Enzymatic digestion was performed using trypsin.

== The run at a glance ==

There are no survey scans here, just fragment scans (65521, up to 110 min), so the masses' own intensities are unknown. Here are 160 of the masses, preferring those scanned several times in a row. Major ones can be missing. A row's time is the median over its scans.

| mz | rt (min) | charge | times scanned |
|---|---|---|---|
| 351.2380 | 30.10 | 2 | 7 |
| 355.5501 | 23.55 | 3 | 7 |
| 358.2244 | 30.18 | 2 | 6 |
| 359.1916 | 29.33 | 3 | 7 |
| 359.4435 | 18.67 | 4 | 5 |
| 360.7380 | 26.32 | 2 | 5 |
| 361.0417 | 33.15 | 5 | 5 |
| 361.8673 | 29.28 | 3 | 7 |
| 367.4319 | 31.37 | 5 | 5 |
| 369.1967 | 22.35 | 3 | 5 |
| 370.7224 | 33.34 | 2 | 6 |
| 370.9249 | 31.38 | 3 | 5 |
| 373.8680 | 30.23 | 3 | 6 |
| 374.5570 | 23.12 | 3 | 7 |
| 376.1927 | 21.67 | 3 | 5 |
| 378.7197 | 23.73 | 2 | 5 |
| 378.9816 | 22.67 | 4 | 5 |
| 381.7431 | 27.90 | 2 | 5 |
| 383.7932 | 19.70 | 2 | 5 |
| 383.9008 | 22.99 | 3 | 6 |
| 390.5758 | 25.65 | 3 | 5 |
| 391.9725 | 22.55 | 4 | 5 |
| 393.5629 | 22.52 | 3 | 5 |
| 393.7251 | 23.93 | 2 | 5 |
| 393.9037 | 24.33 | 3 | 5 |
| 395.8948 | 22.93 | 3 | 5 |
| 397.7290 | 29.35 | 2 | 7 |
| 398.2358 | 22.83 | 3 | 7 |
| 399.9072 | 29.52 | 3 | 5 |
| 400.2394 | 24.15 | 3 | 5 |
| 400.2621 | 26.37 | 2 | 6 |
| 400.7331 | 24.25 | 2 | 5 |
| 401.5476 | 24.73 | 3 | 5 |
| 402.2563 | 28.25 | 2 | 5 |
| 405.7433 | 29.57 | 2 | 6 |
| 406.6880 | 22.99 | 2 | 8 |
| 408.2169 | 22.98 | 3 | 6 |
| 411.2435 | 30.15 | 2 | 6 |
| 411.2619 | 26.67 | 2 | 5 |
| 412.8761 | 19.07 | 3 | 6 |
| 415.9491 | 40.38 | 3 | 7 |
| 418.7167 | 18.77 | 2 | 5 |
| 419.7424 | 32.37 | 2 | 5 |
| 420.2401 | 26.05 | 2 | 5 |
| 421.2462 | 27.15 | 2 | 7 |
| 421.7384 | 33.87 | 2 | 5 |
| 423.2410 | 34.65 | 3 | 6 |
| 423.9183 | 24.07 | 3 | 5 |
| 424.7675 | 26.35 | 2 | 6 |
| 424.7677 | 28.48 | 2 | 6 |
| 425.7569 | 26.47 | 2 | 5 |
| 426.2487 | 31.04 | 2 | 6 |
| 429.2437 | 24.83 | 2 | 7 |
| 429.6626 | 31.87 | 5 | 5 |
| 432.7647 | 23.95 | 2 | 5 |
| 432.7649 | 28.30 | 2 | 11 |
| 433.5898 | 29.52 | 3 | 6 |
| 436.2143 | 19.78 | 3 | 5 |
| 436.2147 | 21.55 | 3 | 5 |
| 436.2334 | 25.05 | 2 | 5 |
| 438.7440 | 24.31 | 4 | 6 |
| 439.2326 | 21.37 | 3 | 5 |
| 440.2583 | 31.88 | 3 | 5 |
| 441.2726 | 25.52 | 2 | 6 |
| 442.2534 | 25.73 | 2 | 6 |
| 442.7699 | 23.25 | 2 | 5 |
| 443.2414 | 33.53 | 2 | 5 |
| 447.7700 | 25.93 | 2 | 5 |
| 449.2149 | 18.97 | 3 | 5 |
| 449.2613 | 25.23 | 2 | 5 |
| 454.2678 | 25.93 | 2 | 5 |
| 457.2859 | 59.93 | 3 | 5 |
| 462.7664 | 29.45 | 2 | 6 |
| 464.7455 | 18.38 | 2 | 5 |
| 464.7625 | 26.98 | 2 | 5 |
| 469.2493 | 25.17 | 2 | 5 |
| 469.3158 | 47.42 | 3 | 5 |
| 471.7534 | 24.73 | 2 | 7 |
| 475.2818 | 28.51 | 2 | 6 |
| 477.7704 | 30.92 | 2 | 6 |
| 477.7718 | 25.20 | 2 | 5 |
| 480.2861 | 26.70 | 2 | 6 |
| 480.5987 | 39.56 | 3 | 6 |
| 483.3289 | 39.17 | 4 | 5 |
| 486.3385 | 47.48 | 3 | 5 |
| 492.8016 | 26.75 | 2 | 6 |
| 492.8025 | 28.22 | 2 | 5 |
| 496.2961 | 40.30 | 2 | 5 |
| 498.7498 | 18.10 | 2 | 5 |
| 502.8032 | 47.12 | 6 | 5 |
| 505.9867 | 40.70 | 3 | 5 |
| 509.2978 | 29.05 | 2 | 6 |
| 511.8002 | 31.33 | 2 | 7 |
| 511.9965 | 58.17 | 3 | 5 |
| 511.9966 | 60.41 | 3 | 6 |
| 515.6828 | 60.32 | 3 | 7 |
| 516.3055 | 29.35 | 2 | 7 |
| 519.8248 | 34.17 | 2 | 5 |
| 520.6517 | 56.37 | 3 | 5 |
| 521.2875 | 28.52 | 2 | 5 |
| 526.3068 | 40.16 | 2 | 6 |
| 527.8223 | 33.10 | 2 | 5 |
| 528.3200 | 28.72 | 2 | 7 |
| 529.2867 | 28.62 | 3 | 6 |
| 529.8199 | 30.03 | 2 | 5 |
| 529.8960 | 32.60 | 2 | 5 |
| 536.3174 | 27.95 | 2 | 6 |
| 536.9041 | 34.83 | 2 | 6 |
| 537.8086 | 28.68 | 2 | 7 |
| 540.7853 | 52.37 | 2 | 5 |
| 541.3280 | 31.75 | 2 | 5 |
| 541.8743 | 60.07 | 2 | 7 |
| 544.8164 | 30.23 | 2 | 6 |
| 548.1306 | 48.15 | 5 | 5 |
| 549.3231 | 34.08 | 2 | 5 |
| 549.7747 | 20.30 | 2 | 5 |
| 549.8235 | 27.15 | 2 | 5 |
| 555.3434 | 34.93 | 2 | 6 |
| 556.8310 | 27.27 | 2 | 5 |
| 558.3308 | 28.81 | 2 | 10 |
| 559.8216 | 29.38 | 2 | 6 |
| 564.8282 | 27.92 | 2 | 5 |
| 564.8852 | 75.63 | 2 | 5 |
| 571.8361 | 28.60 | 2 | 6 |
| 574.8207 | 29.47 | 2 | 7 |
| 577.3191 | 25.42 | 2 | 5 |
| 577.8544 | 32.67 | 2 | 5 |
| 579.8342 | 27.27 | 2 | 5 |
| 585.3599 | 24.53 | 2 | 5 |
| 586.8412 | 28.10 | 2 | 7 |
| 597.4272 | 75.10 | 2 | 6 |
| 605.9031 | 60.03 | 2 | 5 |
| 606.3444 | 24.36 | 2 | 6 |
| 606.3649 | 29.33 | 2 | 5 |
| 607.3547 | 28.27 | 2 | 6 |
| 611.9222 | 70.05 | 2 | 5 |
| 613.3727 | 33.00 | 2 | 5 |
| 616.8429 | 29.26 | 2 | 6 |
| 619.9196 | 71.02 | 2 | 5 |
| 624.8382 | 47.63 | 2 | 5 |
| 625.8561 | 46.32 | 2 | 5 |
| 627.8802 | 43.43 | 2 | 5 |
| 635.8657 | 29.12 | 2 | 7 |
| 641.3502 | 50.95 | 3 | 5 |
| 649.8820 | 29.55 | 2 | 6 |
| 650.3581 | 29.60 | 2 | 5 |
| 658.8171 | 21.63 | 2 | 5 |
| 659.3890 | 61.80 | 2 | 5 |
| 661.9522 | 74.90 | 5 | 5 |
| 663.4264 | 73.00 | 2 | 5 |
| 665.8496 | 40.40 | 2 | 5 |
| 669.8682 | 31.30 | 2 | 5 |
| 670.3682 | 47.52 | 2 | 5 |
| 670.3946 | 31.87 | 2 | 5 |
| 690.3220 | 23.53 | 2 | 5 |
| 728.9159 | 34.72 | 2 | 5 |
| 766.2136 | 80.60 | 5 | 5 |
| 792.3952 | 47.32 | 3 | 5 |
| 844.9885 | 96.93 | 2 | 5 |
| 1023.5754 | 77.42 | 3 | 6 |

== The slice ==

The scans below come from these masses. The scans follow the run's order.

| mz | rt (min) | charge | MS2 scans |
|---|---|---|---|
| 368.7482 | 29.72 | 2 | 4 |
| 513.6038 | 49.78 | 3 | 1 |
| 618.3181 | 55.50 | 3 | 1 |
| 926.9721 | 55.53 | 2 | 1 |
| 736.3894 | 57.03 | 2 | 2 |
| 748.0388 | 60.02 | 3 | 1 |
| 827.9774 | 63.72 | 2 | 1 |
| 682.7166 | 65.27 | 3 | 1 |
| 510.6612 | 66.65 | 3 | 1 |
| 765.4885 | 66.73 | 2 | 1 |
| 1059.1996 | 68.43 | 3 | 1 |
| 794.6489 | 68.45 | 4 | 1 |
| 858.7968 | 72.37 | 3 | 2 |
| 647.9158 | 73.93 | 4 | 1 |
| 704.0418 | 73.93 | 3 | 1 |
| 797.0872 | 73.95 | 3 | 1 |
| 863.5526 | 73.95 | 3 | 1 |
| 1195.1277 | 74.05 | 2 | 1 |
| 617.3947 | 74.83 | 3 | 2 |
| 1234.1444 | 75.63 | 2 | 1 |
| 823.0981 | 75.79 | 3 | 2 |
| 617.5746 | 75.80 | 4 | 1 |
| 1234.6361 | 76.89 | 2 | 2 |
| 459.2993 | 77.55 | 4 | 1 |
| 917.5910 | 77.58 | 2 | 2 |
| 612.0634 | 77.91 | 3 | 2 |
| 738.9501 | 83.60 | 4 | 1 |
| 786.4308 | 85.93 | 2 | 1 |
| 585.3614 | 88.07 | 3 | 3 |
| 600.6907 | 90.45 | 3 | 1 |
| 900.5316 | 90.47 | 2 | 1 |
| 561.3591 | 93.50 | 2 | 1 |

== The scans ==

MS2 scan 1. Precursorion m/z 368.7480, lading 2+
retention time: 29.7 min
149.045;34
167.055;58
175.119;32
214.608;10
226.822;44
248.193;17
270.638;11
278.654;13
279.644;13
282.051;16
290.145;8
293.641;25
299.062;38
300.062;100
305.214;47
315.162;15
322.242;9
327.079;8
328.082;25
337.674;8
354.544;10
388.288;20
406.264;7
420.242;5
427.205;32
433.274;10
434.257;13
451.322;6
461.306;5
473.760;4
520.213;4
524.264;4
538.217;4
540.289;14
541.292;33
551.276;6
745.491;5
Fragment annotation: -
Best hit: not identified

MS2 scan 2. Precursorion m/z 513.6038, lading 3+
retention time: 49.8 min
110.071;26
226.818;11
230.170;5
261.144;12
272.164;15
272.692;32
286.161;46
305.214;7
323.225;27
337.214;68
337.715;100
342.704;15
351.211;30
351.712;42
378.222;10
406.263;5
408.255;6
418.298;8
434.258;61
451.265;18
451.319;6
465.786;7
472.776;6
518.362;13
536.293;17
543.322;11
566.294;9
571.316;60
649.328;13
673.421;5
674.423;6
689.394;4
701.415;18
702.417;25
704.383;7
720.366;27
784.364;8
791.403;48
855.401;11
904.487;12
Fragment annotation:
110.071 imm(H)
286.161 b2++
305.214 intact tag
342.704 b3++
378.222 b4++
406.263 a1
434.258 b1
451.265 y3
543.322 a2
566.294 y4
571.316 b2
649.328 y5-CH4SO
720.366 y6-CH4SO
784.364 y6
791.403 y7-CH4SO
855.401 y7
904.487 y8-CH4SO
Best hit: [TMTpro]-EHLAAM[Oxidation]DYLR (0.99)

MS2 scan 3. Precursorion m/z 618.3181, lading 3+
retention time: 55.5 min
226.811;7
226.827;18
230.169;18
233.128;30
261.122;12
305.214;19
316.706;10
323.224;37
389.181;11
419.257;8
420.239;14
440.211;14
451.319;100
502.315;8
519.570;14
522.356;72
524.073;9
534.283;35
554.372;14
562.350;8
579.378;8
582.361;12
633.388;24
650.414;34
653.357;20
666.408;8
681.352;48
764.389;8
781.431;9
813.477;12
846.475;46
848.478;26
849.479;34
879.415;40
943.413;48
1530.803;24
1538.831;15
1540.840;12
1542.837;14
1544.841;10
Fragment annotation:
233.128 internal PY-CO
261.122 internal PY
305.214 intact tag
389.181 internal PYQ
420.239 b1
451.319 y1
522.356 y2
534.283 b2
633.388 y3-NH3
650.414 y3
653.357 a3
681.352 b3
764.389 b4-CH4SO
813.477 y4
879.415 b5-CH4SO
943.413 b5
Best hit: [TMTpro]-DNFM[Oxidation]DPYQAK[TMTpro] (0.99)

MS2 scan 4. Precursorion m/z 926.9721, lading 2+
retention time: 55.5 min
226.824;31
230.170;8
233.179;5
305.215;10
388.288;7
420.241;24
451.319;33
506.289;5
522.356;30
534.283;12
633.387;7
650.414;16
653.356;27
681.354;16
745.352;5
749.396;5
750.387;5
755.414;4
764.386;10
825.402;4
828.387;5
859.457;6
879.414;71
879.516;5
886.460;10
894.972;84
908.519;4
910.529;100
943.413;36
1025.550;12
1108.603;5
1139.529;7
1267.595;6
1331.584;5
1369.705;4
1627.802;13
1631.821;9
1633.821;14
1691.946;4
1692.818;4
Same neutral mass as scan 3, at another charge and at about the same time. Recurring here: scan 3's b1, b2, b3, b5, y1, y2 and y3.
Fragment annotation:
305.215 intact tag
420.241 b1
451.319 y1
506.289 a2
522.356 y2
534.283 b2
633.387 y3-NH3
650.414 y3
653.356 a3
681.354 b3
764.386 b4-CH4SO
828.387 b4
879.414 b5-CH4SO
894.972 prec-CH4SO++
910.529 y5
943.413 b5
1025.550 y6
1139.529 b7-CH4SO
1267.595 b8-CH4SO
1331.584 b8
1369.705 y9-CH4SO
Best hit: [TMTpro]-DNFM[Oxidation]DPYQAK[TMTpro] (0.99)

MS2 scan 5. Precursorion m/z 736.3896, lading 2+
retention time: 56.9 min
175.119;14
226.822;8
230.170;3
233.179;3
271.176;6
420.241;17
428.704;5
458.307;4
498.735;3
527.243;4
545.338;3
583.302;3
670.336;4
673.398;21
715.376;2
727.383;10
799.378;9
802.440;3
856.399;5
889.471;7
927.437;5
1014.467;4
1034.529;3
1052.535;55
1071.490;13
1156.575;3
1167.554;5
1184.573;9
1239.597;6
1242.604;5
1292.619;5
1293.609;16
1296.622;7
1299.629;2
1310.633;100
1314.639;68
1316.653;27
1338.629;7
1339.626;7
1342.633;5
Fragment annotation:
175.119 y1
271.176 y2-NH3
420.241 b1
458.307 y4
545.338 y5
583.302 b2
670.336 b3
673.398 y7
727.383 prec-H2O++
799.378 b4
802.440 y8
856.399 b5
889.471 y9
927.437 b6
1014.467 b7
1034.529 y10-H2O
1052.535 y10
1071.490 b8
1156.575 a9
1184.573 b9
Best hit: [TMTpro]-DYSEGASGLLR (0.99)

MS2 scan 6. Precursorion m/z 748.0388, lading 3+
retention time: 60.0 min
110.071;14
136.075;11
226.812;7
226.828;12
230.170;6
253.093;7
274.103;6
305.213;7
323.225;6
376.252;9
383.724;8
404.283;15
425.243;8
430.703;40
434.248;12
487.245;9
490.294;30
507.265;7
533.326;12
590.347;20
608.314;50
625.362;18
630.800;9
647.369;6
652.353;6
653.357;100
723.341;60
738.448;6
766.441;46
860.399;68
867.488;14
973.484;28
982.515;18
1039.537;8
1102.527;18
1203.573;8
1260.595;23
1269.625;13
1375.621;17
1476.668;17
Fragment annotation:
110.071 imm(H)
136.075 imm(Y)
253.093 internal HD
274.103 internal TDG
305.213 intact tag
376.252 b1
430.703 y7++
487.245 y8++
490.294 b3
507.265 y4
608.314 y5
625.362 a4
630.800 y11++
653.357 b4
723.341 y6
738.448 a5
766.441 b5
860.399 y7
867.488 b6
973.484 y8
982.515 b7
1039.537 b8
1102.527 y9
1203.573 y10
1260.595 y11
1269.625 b10
1375.621 y12
1476.668 y13
Best hit: [TMTpro]-AGGYLTDGTELHDTNFAR (0.99)

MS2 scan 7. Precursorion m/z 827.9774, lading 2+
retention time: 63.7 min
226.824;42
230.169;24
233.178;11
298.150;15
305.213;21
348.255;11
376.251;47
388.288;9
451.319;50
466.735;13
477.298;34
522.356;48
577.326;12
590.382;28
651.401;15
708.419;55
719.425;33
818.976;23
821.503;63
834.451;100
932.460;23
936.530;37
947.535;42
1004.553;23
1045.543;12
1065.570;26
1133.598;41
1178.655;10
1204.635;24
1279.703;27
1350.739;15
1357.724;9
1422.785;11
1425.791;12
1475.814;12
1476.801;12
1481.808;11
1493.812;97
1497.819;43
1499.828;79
Fragment annotation:
305.213 intact tag
348.255 a1
376.251 b1
451.319 y1
477.298 b2
522.356 y2
590.382 b3
651.401 y3
708.419 y4
719.425 b4
818.976 prec-H2O++
821.503 y5
834.451 b5
936.530 y6
947.535 b6
1004.553 b7
1065.570 y7
1133.598 b8
1178.655 y8
1204.635 b9
1279.703 y9
Best hit: [TMTpro]-ATLEDLGQ[Deamidated]AK[TMTpro] (0.99)

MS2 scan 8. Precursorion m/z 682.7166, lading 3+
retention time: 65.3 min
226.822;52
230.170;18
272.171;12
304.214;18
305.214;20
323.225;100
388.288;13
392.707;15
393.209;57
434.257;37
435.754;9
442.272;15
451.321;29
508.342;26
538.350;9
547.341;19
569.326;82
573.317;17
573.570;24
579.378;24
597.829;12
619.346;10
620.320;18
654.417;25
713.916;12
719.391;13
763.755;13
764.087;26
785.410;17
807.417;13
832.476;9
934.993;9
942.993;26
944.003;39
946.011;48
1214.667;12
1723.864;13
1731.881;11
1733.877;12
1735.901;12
Fragment annotation:
304.214 y2++
305.214 intact tag
434.257 b1
451.321 y1
620.320 b3
713.916 y9++
719.391 b4
832.476 b5
1214.667 y7
Best hit: [TMTpro]-EADVLSYEIDRK[TMTpro] (0.99)

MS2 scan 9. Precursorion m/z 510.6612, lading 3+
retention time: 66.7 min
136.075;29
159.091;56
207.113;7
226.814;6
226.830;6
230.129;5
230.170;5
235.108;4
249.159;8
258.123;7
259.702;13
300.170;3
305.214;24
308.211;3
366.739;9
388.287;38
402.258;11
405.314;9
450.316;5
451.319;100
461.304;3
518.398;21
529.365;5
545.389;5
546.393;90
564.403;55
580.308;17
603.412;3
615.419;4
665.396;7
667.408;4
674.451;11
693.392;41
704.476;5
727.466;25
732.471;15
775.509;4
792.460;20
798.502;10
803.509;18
Fragment annotation:
136.075 imm(Y)
159.091 imm(W)
207.113 internal AY-CO
230.129 internal WA-CO
235.108 internal AY
258.123 internal WA
300.170 internal LW
305.214 intact tag
366.739 b3++
402.258 b4++
405.314 a1
451.319 y1
518.398 a2
529.365 b2-NH3
546.393 b2
564.403 y2
704.476 a3
727.466 y3
732.471 b3
775.509 a4
798.502 y4
803.509 b4
Best hit: K[TMTpro]LWAYIK[TMTpro] (0.70); [TMTpro]-KLWAYIK[TMTpro] (0.10); none of these (0.20)
The doubt is over which residue is modified.

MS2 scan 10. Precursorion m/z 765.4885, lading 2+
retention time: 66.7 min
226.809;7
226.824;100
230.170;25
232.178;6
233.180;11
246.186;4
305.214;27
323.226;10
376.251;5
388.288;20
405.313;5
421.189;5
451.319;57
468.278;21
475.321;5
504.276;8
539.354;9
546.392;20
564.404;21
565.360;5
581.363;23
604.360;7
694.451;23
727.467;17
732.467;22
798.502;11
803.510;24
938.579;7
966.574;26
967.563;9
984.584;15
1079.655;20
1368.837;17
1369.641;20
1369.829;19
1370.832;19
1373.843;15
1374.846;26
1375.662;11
Fragment annotation:
305.214 intact tag
405.313 a1
421.189 internal WAY
451.319 y1
546.392 b2
564.404 y2
727.467 y3
732.467 b3
798.502 y4
803.510 b4
938.579 a5
966.574 b5
967.563 y5-NH3
984.584 y5
1079.655 b6
Best hit: K[TMTpro]LWAYIK[TMTpro] (0.65); [TMTpro]-KLWAYIK[TMTpro] (0.15); none of these (0.20)
The doubt is over which residue is modified.

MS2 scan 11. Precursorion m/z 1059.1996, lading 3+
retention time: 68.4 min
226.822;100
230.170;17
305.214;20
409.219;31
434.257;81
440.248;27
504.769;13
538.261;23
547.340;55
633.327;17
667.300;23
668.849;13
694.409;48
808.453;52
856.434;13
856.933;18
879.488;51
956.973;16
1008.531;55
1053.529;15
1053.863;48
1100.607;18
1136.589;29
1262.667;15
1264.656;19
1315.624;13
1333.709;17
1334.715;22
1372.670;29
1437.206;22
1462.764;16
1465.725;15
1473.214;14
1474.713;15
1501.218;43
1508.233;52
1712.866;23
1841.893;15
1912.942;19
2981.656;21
Fragment annotation:
305.214 intact tag
409.219 y3
434.257 b1
538.261 y4
547.340 b2
667.300 y5
694.409 b3
808.453 b4
856.434 y11++
856.933 y11++ iso1
879.488 b5
1008.531 b6
1053.529 prec-NH3+++
1053.863 prec-NH3+++ iso1
1136.589 b7
1262.667 y7
1264.656 b8
1333.709 y8
1334.715 y8 iso1
1465.725 b19++
Best hit: [TMTpro]-ELFNAEQQAEYSQAYK[TMTpro]EEYAR (0.99)

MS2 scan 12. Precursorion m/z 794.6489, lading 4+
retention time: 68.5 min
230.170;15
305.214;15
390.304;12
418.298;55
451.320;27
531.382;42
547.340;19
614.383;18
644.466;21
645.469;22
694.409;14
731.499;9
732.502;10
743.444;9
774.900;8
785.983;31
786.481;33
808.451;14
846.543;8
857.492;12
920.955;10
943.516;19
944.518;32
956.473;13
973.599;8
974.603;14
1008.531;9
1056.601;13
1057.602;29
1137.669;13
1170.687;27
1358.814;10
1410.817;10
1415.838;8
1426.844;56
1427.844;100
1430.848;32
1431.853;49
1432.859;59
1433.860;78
Same neutral mass as scan 11, in a different charge state and at about the same time. The peaks in common include scan 11's b2, b3, b4 and b6.
Fragment annotation:
305.214 intact tag
547.340 b2
694.409 b3
774.900 y10++
808.451 b4
920.955 y12++
956.473 y13++
1008.531 b6
Best hit: [TMTpro]-ELFNAEQQAEYSQAYK[TMTpro]EEYAR (0.90)
Apparently also in the isolation window: [TMTpro]-LILSNQYK[TMTpro] (2+, m/z 793.99): y1 451.320, b2 531.382, y2 614.383, b3 644.466, b4 731.499, y5 943.516, b6 973.599, y6 1056.601

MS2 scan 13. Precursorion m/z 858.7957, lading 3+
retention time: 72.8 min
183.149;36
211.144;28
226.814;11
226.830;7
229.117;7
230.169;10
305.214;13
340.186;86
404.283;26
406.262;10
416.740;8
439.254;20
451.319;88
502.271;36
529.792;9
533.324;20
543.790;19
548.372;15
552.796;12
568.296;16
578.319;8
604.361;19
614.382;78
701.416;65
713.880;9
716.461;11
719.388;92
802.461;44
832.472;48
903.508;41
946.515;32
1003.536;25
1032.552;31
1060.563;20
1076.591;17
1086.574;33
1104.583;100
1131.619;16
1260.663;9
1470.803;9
Fragment annotation:
183.149 internal PI-CO
211.144 internal PI
229.117 internal DL
305.214 intact tag
340.186 internal PIE
404.283 b1
439.254 internal PIEV
451.319 y1
533.324 b2
568.296 internal PIEVE
604.361 b3
614.382 y2
701.416 y3
719.388 b4
802.461 y4
832.472 b5
903.508 y5
946.515 b6
1003.536 b7
1032.552 y6
1076.591 a8
1086.574 b8-H2O
1104.583 b8
1131.619 y7
1260.663 y8
1470.803 y10
Best hit: [TMTpro]-VEADLNGTPIEVETTSYK[TMTpro] (0.99)

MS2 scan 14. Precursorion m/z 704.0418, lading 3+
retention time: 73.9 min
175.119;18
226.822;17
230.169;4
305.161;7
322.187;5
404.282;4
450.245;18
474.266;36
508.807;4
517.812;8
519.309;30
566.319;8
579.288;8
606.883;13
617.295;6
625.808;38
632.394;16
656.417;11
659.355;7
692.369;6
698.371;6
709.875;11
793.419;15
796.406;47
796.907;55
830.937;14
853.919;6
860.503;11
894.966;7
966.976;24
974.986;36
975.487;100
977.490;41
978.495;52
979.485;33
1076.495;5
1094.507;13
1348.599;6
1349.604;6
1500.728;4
Fragment annotation:
175.119 y1
305.161 y2-NH3
322.187 y2
404.282 b1
450.245 y3
508.807 b6++
519.309 b2
566.319 b7++
579.288 y4
617.295 y10-NH3++
625.808 y10++
632.394 b3
659.355 b9++
692.369 y5
698.371 prec-NH3+++
709.875 b10++
793.419 y6
796.406 y13++
796.907 y13++ iso1
830.937 b12++
853.919 y14++
860.503 b5
894.966 b13++
979.485 y8
1076.495 y9-H2O
1094.507 y9
1348.599 y11-NH3
1349.604 y11-NH3 iso1
Best hit: [TMTpro]-VDLLDRDGETLEQFR (0.99)

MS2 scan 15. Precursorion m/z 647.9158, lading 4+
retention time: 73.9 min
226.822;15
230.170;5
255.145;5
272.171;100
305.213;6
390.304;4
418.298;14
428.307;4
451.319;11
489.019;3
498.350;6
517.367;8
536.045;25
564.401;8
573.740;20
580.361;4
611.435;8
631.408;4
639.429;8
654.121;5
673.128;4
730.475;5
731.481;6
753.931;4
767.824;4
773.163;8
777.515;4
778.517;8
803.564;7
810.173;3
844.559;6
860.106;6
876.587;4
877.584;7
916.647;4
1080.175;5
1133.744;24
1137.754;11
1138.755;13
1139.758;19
Fragment annotation:
255.145 y2-NH3
272.171 y2
305.213 intact tag
390.304 a1
418.298 b1
428.307 b3+++
498.350 b5+++
536.045 b6+++
573.740 b7+++
611.435 b8+++
654.121 b9+++
673.128 b10+++
773.163 b13+++
803.564 b6++
860.106 b7++
916.647 b8++
Best hit: [TMTpro]-IK[TMTpro]K[TMTpro]PLLILQGANDPR (0.99)

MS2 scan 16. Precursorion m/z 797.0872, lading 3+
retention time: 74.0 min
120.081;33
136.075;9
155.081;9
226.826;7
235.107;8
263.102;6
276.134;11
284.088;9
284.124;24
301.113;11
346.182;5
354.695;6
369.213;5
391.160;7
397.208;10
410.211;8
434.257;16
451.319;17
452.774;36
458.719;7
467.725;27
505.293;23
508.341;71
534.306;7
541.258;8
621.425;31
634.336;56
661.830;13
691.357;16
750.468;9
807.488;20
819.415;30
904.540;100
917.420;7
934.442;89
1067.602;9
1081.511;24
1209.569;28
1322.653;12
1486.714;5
Fragment annotation:
120.081 imm(F)
136.075 imm(Y)
155.081 internal PG
235.107 internal DF-CO
263.102 internal DF
276.134 internal FQ
284.124 internal PGE
301.113 internal GQD
391.160 internal QDF
397.208 internal PGEL
434.257 b1
451.319 y1
452.774 y6++
505.293 b2
508.341 y2
534.306 y7++
621.425 y3
634.336 b3
691.357 b4
750.468 y4
807.488 y5
819.415 b5
904.540 y6
917.420 b6-NH3
934.442 b6
1067.602 y7
1081.511 b7
1209.569 b8
1322.653 b9
Best hit: [TMTpro]-EAEGQDFQLYPGELGK[TMTpro] (0.99)

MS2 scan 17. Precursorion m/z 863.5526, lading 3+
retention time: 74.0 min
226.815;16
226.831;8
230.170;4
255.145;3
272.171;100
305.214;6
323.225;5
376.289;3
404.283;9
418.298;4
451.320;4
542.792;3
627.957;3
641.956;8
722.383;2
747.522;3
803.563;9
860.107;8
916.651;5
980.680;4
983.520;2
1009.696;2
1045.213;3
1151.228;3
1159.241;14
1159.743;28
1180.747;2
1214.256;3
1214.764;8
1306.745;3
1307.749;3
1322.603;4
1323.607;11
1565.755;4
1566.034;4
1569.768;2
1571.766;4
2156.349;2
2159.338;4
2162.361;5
The same neutral mass as scan 15, at another charge and at about the same time. Shared peaks include that scan's b1, b6++, b7++, b8++ and y2.
Fragment annotation:
255.145 y2-NH3
272.171 y2
305.214 intact tag
418.298 b1
641.956 b3++
803.563 b6++
860.107 b7++
916.651 b8++
980.680 b9++
983.520 y9
1159.241 b13++
1159.743 b13++ iso1
1306.745 y12
1307.749 y12 iso1
Best hit: [TMTpro]-IK[TMTpro]K[TMTpro]PLLILQGANDPR (0.99)

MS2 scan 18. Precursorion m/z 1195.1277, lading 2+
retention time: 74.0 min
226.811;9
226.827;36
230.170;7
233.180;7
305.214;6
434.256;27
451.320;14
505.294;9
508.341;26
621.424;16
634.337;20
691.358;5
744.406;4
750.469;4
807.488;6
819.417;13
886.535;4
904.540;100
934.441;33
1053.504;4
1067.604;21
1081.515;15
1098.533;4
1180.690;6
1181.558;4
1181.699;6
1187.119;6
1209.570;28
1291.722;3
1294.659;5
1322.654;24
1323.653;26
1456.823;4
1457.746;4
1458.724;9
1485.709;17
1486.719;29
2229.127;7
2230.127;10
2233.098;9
The same neutral mass as scan 16, at another charge and at about the same time. The peaks in common include scan 16's b9, y1, y2, y3, y4, y5, y6 and y7.
Fragment annotation:
305.214 intact tag
434.256 b1
451.320 y1
505.294 b2
508.341 y2
621.424 y3
634.337 b3
691.358 b4
750.469 y4
807.488 y5
819.417 b5
886.535 y6-H2O
904.540 y6
934.441 b6
1067.604 y7
1081.515 b7
1180.690 y8
1181.699 y8 iso1
1209.570 b8
1291.722 y9-NH3
1294.659 a9
1322.654 b9
1323.653 b9 iso1
1485.709 b10
1486.719 b10 iso1
Best hit: [TMTpro]-EAEGQDFQLYPGELGK[TMTpro] (0.99)

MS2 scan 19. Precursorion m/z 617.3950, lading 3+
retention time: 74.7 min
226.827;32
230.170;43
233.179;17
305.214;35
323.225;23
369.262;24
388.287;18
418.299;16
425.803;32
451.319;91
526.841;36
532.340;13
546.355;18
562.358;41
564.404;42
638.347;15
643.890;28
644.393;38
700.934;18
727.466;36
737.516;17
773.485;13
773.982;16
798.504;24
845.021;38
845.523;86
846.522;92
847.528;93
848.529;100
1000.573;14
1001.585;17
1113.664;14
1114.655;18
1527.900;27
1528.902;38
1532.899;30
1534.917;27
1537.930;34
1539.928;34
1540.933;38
Fragment annotation:
305.214 intact tag
369.262 b1++
425.803 b2++
451.319 y1
526.841 b3++
562.358 b4++
564.404 y2
643.890 b5++
644.393 b5++ iso1
727.466 y3
737.516 b1
798.504 y4
1000.573 y5
1001.585 y5 iso1
1113.664 y6
Best hit: [TMTpro]-K[TMTpro]LW[Oxidation]AYIK[TMTpro] (0.90)

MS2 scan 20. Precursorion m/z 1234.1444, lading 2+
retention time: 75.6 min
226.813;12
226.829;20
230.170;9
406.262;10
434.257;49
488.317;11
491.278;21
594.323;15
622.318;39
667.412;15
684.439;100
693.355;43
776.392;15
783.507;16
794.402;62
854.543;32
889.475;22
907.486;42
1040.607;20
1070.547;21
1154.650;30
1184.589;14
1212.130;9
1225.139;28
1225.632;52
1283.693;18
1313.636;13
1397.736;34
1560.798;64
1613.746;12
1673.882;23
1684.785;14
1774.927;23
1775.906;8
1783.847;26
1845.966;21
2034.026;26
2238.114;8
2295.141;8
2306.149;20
Fragment annotation:
406.262 a1
434.257 b1
488.317 y4
491.278 b2
594.323 a3
622.318 b3
667.412 y6-NH3
684.439 y6
693.355 b4
776.392 b5-H2O
783.507 y7
794.402 b5
854.543 y8
889.475 b6-H2O
907.486 b6
1040.607 y10
1070.547 b7
1154.650 y11
1184.589 b8
1225.139 prec-H2O++
1225.632 prec-NH3++
1283.693 y12
1313.636 b9
1397.736 y13
1560.798 y14
1613.746 b12
1673.882 y15
1684.785 b13
1774.927 y16
1783.847 b14
1845.966 y17
2034.026 y19
Best hit: [TMTpro]-EGMATIYNENGEAVPVTVLR (0.99)

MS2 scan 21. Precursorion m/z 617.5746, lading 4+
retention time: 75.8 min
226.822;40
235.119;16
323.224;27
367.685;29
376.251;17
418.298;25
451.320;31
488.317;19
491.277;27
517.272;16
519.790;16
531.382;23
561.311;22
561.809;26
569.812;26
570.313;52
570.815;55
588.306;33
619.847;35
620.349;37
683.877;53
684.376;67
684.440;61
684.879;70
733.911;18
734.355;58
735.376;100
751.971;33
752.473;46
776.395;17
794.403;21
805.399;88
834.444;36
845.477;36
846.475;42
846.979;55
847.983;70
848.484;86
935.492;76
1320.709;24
Same neutral mass as scan 20, at another charge and at about the same time. Recurring here: scan 20's b2, b5, y4 and y6.
Fragment annotation:
488.317 y4
491.277 b2
684.440 y6
776.395 b5-H2O
794.403 b5
Best hit: [TMTpro]-EGMATIYNENGEAVPVTVLR (0.60); none of these (0.40)
Apparently also in the isolation window: [TMTpro]-ADQDAITVFAENVR (3+, m/z 618.33): y4 517.272, y5 588.306, y6 735.376, b5 805.399, y7 834.444, y8 935.492

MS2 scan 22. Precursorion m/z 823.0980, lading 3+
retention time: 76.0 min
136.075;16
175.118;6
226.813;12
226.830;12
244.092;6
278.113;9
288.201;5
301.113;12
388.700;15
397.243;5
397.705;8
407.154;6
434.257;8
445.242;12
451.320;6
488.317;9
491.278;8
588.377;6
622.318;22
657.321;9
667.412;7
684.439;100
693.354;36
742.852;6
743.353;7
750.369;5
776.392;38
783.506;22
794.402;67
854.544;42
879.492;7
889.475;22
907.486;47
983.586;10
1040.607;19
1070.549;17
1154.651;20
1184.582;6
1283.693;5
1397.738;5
The same neutral mass as scan 20, in a different charge state and at about the same time. Recurring here: that scan's y4, y6, y7, y8, y10, y11, y12 and y13.
Fragment annotation:
136.075 imm(Y)
175.118 y1
244.092 internal NE
278.113 internal YN
288.201 y2
301.113 internal ENG
397.243 internal VPVT
407.154 internal YNE
434.257 b1
488.317 y4
491.278 b2
622.318 b3
667.412 y6-NH3
684.439 y6
693.354 b4
776.392 b5-H2O
783.506 y7
794.402 b5
854.544 y8
879.492 a6
889.475 b6-H2O
907.486 b6
983.586 y9
1040.607 y10
1070.549 b7
1154.651 y11
1184.582 b8
1283.693 y12
1397.738 y13
Best hit: [TMTpro]-EGMATIYNENGEAVPVTVLR (0.99)

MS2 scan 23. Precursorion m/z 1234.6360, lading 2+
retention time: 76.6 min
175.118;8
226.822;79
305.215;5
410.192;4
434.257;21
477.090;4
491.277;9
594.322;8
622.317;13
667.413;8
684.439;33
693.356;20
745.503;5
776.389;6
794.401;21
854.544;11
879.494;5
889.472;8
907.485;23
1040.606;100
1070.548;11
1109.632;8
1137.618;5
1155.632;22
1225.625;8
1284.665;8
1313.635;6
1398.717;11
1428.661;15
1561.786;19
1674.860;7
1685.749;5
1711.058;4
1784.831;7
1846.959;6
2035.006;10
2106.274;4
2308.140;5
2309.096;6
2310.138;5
Compared with scan 20, this peptide measures about 0.98 Da heavier. Shared peaks include that scan's b4, b5, b6, b7, b9, y6, y8 and y10. Shifted by that mass: scan 20's b13 to 1685.749, b14 to 1784.831, y11 to 1155.632, y12 to 1284.665, y13 to 1398.717.
Fragment annotation:
175.118 y1
305.215 intact tag
434.257 b1
491.277 b2
594.322 a3
622.317 b3
667.413 y6-NH3
684.439 y6
693.356 b4
776.389 b5-H2O
794.401 b5
854.544 y8
879.494 a6
889.472 b6-H2O
907.485 b6
1040.606 y10
1070.548 b7
1137.618 y11-H2O
1155.632 y11
1225.625 prec-H2O++
1284.665 y12
1313.635 b9
1398.717 y13
1428.661 b10
1561.786 y14
1674.860 y15
1685.749 b13
1784.831 b14
1846.959 y17
2035.006 y19
Best hit: [TMTpro]-EGMATIYNEN[Deamidated]GEAVPVTVLR (0.99)

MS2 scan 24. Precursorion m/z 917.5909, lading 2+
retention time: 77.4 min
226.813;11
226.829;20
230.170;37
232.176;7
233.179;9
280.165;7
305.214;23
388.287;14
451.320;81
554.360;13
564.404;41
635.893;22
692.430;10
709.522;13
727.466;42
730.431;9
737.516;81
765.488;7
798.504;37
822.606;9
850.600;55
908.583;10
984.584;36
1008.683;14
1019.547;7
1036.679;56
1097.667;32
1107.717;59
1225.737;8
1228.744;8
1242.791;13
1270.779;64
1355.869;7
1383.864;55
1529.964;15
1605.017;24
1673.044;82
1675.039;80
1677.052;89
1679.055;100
Compared with scan 19, this peptide measures about 16.00 Da lighter. Recurring here: scan 19's b1, y1, y2, y3 and y4. Shifted by that mass, divided by the ion's charge: that scan's b4++ to 554.360, b5++ to 635.893, y5 to 984.584, y6 to 1097.667.
Fragment annotation:
305.214 intact tag
451.320 y1
554.360 b4++
564.404 y2
635.893 b5++
692.430 b6++
709.522 a1
727.466 y3
737.516 b1
798.504 y4
822.606 a2
850.600 b2
908.583 prec-H2O++
984.584 y5
1008.683 a3
1036.679 b3
1097.667 y6
1107.717 b4
1242.791 a5
1270.779 b5
1355.869 a6
1383.864 b6
Best hit: [TMTpro]-K[TMTpro]LWAYIK[TMTpro] (0.99)

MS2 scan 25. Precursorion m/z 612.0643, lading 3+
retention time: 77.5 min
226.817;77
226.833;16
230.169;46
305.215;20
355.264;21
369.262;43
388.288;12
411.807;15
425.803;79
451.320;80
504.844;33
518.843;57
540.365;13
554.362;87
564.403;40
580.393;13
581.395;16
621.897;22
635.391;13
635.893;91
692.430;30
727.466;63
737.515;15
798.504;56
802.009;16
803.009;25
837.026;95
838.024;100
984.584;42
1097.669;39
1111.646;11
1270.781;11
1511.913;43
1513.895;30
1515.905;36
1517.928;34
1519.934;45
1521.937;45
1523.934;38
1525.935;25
Same neutral mass as scan 24, in a different charge state and at about the same time. Recurring here: that scan's b5++, b6++, y1, y2, y3, y4, y5 and y6.
Fragment annotation:
305.215 intact tag
369.262 b1++
425.803 b2++
451.320 y1
518.843 b3++
554.362 b4++
564.403 y2
635.893 b5++
692.430 b6++
727.466 y3
737.515 b1
798.504 y4
984.584 y5
1097.669 y6
1270.781 b5
Best hit: [TMTpro]-K[TMTpro]LWAYIK[TMTpro] (0.99)

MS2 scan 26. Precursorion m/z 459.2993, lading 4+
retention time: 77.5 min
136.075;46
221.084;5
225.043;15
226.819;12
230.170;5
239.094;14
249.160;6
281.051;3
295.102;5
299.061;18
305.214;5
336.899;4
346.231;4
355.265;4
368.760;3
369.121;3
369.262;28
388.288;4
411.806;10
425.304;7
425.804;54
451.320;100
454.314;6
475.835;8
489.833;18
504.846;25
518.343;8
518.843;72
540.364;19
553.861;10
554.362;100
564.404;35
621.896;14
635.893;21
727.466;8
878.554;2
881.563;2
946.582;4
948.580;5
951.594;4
The same neutral mass as scan 24, in a different charge state and at about the same time. The peaks in common include that scan's b4++, b5++, y1, y2 and y3.
Fragment annotation:
136.075 imm(Y)
305.214 intact tag
369.262 b1++
425.804 b2++
451.320 y1
518.843 b3++
554.362 b4++
564.404 y2
635.893 b5++
727.466 y3
Best hit: [TMTpro]-K[TMTpro]LWAYIK[TMTpro] (0.99)

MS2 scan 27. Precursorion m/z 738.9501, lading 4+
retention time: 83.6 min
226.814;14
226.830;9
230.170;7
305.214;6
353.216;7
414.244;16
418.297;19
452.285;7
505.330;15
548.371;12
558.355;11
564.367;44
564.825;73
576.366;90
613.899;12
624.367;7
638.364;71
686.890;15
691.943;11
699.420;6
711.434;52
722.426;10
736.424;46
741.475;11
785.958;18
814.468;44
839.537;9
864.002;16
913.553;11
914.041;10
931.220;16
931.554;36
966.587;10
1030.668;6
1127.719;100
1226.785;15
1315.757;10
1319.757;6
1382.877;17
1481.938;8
Fragment annotation:
305.214 intact tag
353.216 internal PVVG
414.244 y4
452.285 internal PVVGV
564.367 y8++
564.825 b4++
613.899 y9++
638.364 b5++
686.890 b6++
691.943 y11++
736.424 b7++
741.475 y12++
785.958 b8++
814.468 b9++
839.537 y14++
864.002 b10++
1030.668 y7
1127.719 y8
1226.785 y9
1382.877 y11
1481.938 y12
Best hit: [TMTpro]-EK[TMTpro]FDFPVVGVVPAIK[TMTpro]PAAR (0.99)

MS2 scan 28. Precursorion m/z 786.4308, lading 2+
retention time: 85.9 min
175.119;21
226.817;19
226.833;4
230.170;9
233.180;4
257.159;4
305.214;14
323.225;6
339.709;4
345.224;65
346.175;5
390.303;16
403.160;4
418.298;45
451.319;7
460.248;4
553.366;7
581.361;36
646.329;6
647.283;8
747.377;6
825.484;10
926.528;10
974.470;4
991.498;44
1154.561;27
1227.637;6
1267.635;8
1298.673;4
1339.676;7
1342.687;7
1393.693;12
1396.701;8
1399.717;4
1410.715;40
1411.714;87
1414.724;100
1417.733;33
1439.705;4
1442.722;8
Fragment annotation:
175.119 y1
257.159 y2-NH3
305.214 intact tag
345.224 y3
346.175 internal PFT
390.303 a1
403.160 internal TWD
418.298 b1
460.248 y4
553.366 a2
581.361 b2
646.329 y5
647.283 internal PFTWD
747.377 y6
825.484 b4
926.528 b5
974.470 y8-NH3
991.498 y8
1154.561 y9
1227.637 b7
1298.673 b8
Best hit: [TMTpro]-LYPFTWDAVR (0.99)

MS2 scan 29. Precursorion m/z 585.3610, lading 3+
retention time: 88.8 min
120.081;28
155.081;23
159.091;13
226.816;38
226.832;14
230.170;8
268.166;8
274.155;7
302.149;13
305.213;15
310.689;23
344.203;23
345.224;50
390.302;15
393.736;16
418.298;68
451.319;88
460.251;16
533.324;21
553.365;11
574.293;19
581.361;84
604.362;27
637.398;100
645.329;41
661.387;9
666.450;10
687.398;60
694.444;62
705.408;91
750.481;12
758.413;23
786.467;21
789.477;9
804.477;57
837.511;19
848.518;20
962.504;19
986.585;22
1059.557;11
Fragment annotation:
159.091 imm(W)
305.213 intact tag
310.689 y2-NH3++
390.302 a1
418.298 b1
451.319 y1
533.324 b2
604.362 b3
637.398 y2
687.398 b4-H2O
705.408 b4
750.481 y3
786.467 b5-H2O
804.477 b5
837.511 y4
986.585 b7-H2O
Best hit: [TMTpro]-IDATVISLWK[TMTpro] (0.99)

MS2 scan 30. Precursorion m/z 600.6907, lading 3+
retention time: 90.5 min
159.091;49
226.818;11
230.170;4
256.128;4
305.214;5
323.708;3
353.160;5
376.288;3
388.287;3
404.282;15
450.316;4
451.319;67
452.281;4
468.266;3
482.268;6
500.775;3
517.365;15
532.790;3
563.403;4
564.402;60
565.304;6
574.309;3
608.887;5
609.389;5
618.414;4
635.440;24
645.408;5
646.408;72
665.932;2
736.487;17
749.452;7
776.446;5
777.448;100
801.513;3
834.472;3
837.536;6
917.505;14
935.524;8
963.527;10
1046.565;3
Fragment annotation:
159.091 imm(W)
305.214 intact tag
376.288 a1
404.282 b1
451.319 y1
517.365 b2
564.402 y2
618.414 a3
635.440 y3
646.408 b3
736.487 y4
749.452 a4
777.448 b4
837.536 y5
963.527 b5
1046.565 b6-H2O
Best hit: [TMTpro]-VLEMWTTALK[TMTpro] (0.99)

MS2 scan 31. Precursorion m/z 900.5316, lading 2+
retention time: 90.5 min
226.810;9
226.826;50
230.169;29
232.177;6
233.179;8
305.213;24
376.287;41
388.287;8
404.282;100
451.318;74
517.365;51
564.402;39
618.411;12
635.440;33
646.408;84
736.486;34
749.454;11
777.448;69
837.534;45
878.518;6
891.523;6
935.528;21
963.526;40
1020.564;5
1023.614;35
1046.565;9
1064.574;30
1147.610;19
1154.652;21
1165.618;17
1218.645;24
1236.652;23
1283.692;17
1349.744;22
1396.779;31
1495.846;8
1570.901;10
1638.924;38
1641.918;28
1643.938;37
The same neutral mass as scan 30, in a different charge state and at about the same time. Recurring here: that scan's b3, b4, b5, y1, y2, y3, y4 and y5.
Fragment annotation:
305.213 intact tag
376.287 a1
404.282 b1
451.318 y1
517.365 b2
564.402 y2
618.411 a3
635.440 y3
646.408 b3
736.486 y4
749.454 a4
777.448 b4
837.534 y5
891.523 prec-H2O++
935.528 a5
963.526 b5
1023.614 y6
1046.565 b6-H2O
1064.574 b6
1147.610 b7-H2O
1154.652 y7
1165.618 b7
1218.645 b8-H2O
1236.652 b8
1283.692 y8
1349.744 b9
1396.779 y9
Best hit: [TMTpro]-VLEMWTTALK[TMTpro] (0.99)

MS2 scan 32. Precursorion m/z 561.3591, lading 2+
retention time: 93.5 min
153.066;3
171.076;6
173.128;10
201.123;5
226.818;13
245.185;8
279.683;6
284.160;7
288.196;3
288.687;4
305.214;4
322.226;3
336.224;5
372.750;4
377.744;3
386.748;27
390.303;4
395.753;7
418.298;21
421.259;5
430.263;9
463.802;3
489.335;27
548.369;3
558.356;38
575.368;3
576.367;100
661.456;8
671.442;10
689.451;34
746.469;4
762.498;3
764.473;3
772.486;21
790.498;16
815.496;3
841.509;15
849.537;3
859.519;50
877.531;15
Fragment annotation:
173.128 internal SL-CO
201.123 internal SL
245.185 y2
305.214 intact tag
390.303 a1
418.298 b1
489.335 b2
548.369 a3
558.356 b3-H2O
576.367 b3
661.456 a4
671.442 b4-H2O
689.451 b4
762.498 a5
772.486 b5-H2O
790.498 b5
849.537 a6
859.519 b6-H2O
877.531 b6
Best hit: [TMTpro]-LASLTSLI (0.99)

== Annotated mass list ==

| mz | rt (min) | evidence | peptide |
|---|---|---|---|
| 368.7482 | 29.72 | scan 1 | no label |
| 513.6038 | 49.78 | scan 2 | [TMTpro]-EHLAAM[Oxidation]DYLR |
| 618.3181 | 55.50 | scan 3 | [TMTpro]-DNFM[Oxidation]DPYQAK[TMTpro] |
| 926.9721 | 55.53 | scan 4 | [TMTpro]-DNFM[Oxidation]DPYQAK[TMTpro] |
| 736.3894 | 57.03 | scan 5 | [TMTpro]-DYSEGASGLLR |
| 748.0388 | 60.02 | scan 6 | [TMTpro]-AGGYLTDGTELHDTNFAR |
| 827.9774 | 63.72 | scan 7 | [TMTpro]-ATLEDLGQ[Deamidated]AK[TMTpro] |
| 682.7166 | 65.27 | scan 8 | [TMTpro]-EADVLSYEIDRK[TMTpro] |
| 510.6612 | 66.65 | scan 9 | K[TMTpro]LWAYIK[TMTpro] (uncertain) |
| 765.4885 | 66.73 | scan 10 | K[TMTpro]LWAYIK[TMTpro] (uncertain) |
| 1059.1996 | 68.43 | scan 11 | [TMTpro]-ELFNAEQQAEYSQAYK[TMTpro]EEYAR |
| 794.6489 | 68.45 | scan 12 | [TMTpro]-ELFNAEQQAEYSQAYK[TMTpro]EEYAR |
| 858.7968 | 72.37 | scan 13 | [TMTpro]-VEADLNGTPIEVETTSYK[TMTpro] |
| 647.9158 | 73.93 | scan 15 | [TMTpro]-IK[TMTpro]K[TMTpro]PLLILQGANDPR |
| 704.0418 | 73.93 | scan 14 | [TMTpro]-VDLLDRDGETLEQFR |
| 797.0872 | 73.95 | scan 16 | [TMTpro]-EAEGQDFQLYPGELGK[TMTpro] |
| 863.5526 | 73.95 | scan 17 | [TMTpro]-IK[TMTpro]K[TMTpro]PLLILQGANDPR |
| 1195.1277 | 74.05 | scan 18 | [TMTpro]-EAEGQDFQLYPGELGK[TMTpro] |
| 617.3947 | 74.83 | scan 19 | [TMTpro]-K[TMTpro]LW[Oxidation]AYIK[TMTpro] |
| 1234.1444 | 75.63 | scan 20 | [TMTpro]-EGMATIYNENGEAVPVTVLR |
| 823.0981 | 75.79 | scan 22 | [TMTpro]-EGMATIYNENGEAVPVTVLR |
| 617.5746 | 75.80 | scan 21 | [TMTpro]-EGMATIYNENGEAVPVTVLR (uncertain) |
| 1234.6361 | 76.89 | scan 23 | [TMTpro]-EGMATIYNEN[Deamidated]GEAVPVTVLR |
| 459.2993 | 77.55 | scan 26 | [TMTpro]-K[TMTpro]LWAYIK[TMTpro] |
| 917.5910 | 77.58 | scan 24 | [TMTpro]-K[TMTpro]LWAYIK[TMTpro] |
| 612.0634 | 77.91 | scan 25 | [TMTpro]-K[TMTpro]LWAYIK[TMTpro] |
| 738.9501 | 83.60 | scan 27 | [TMTpro]-EK[TMTpro]FDFPVVGVVPAIK[TMTpro]PAAR |
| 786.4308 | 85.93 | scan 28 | [TMTpro]-LYPFTWDAVR |
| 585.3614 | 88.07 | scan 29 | [TMTpro]-IDATVISLWK[TMTpro] |
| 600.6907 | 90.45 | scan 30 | [TMTpro]-VLEMWTTALK[TMTpro] |
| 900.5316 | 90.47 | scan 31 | [TMTpro]-VLEMWTTALK[TMTpro] |
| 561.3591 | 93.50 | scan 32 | [TMTpro]-LASLTSLI |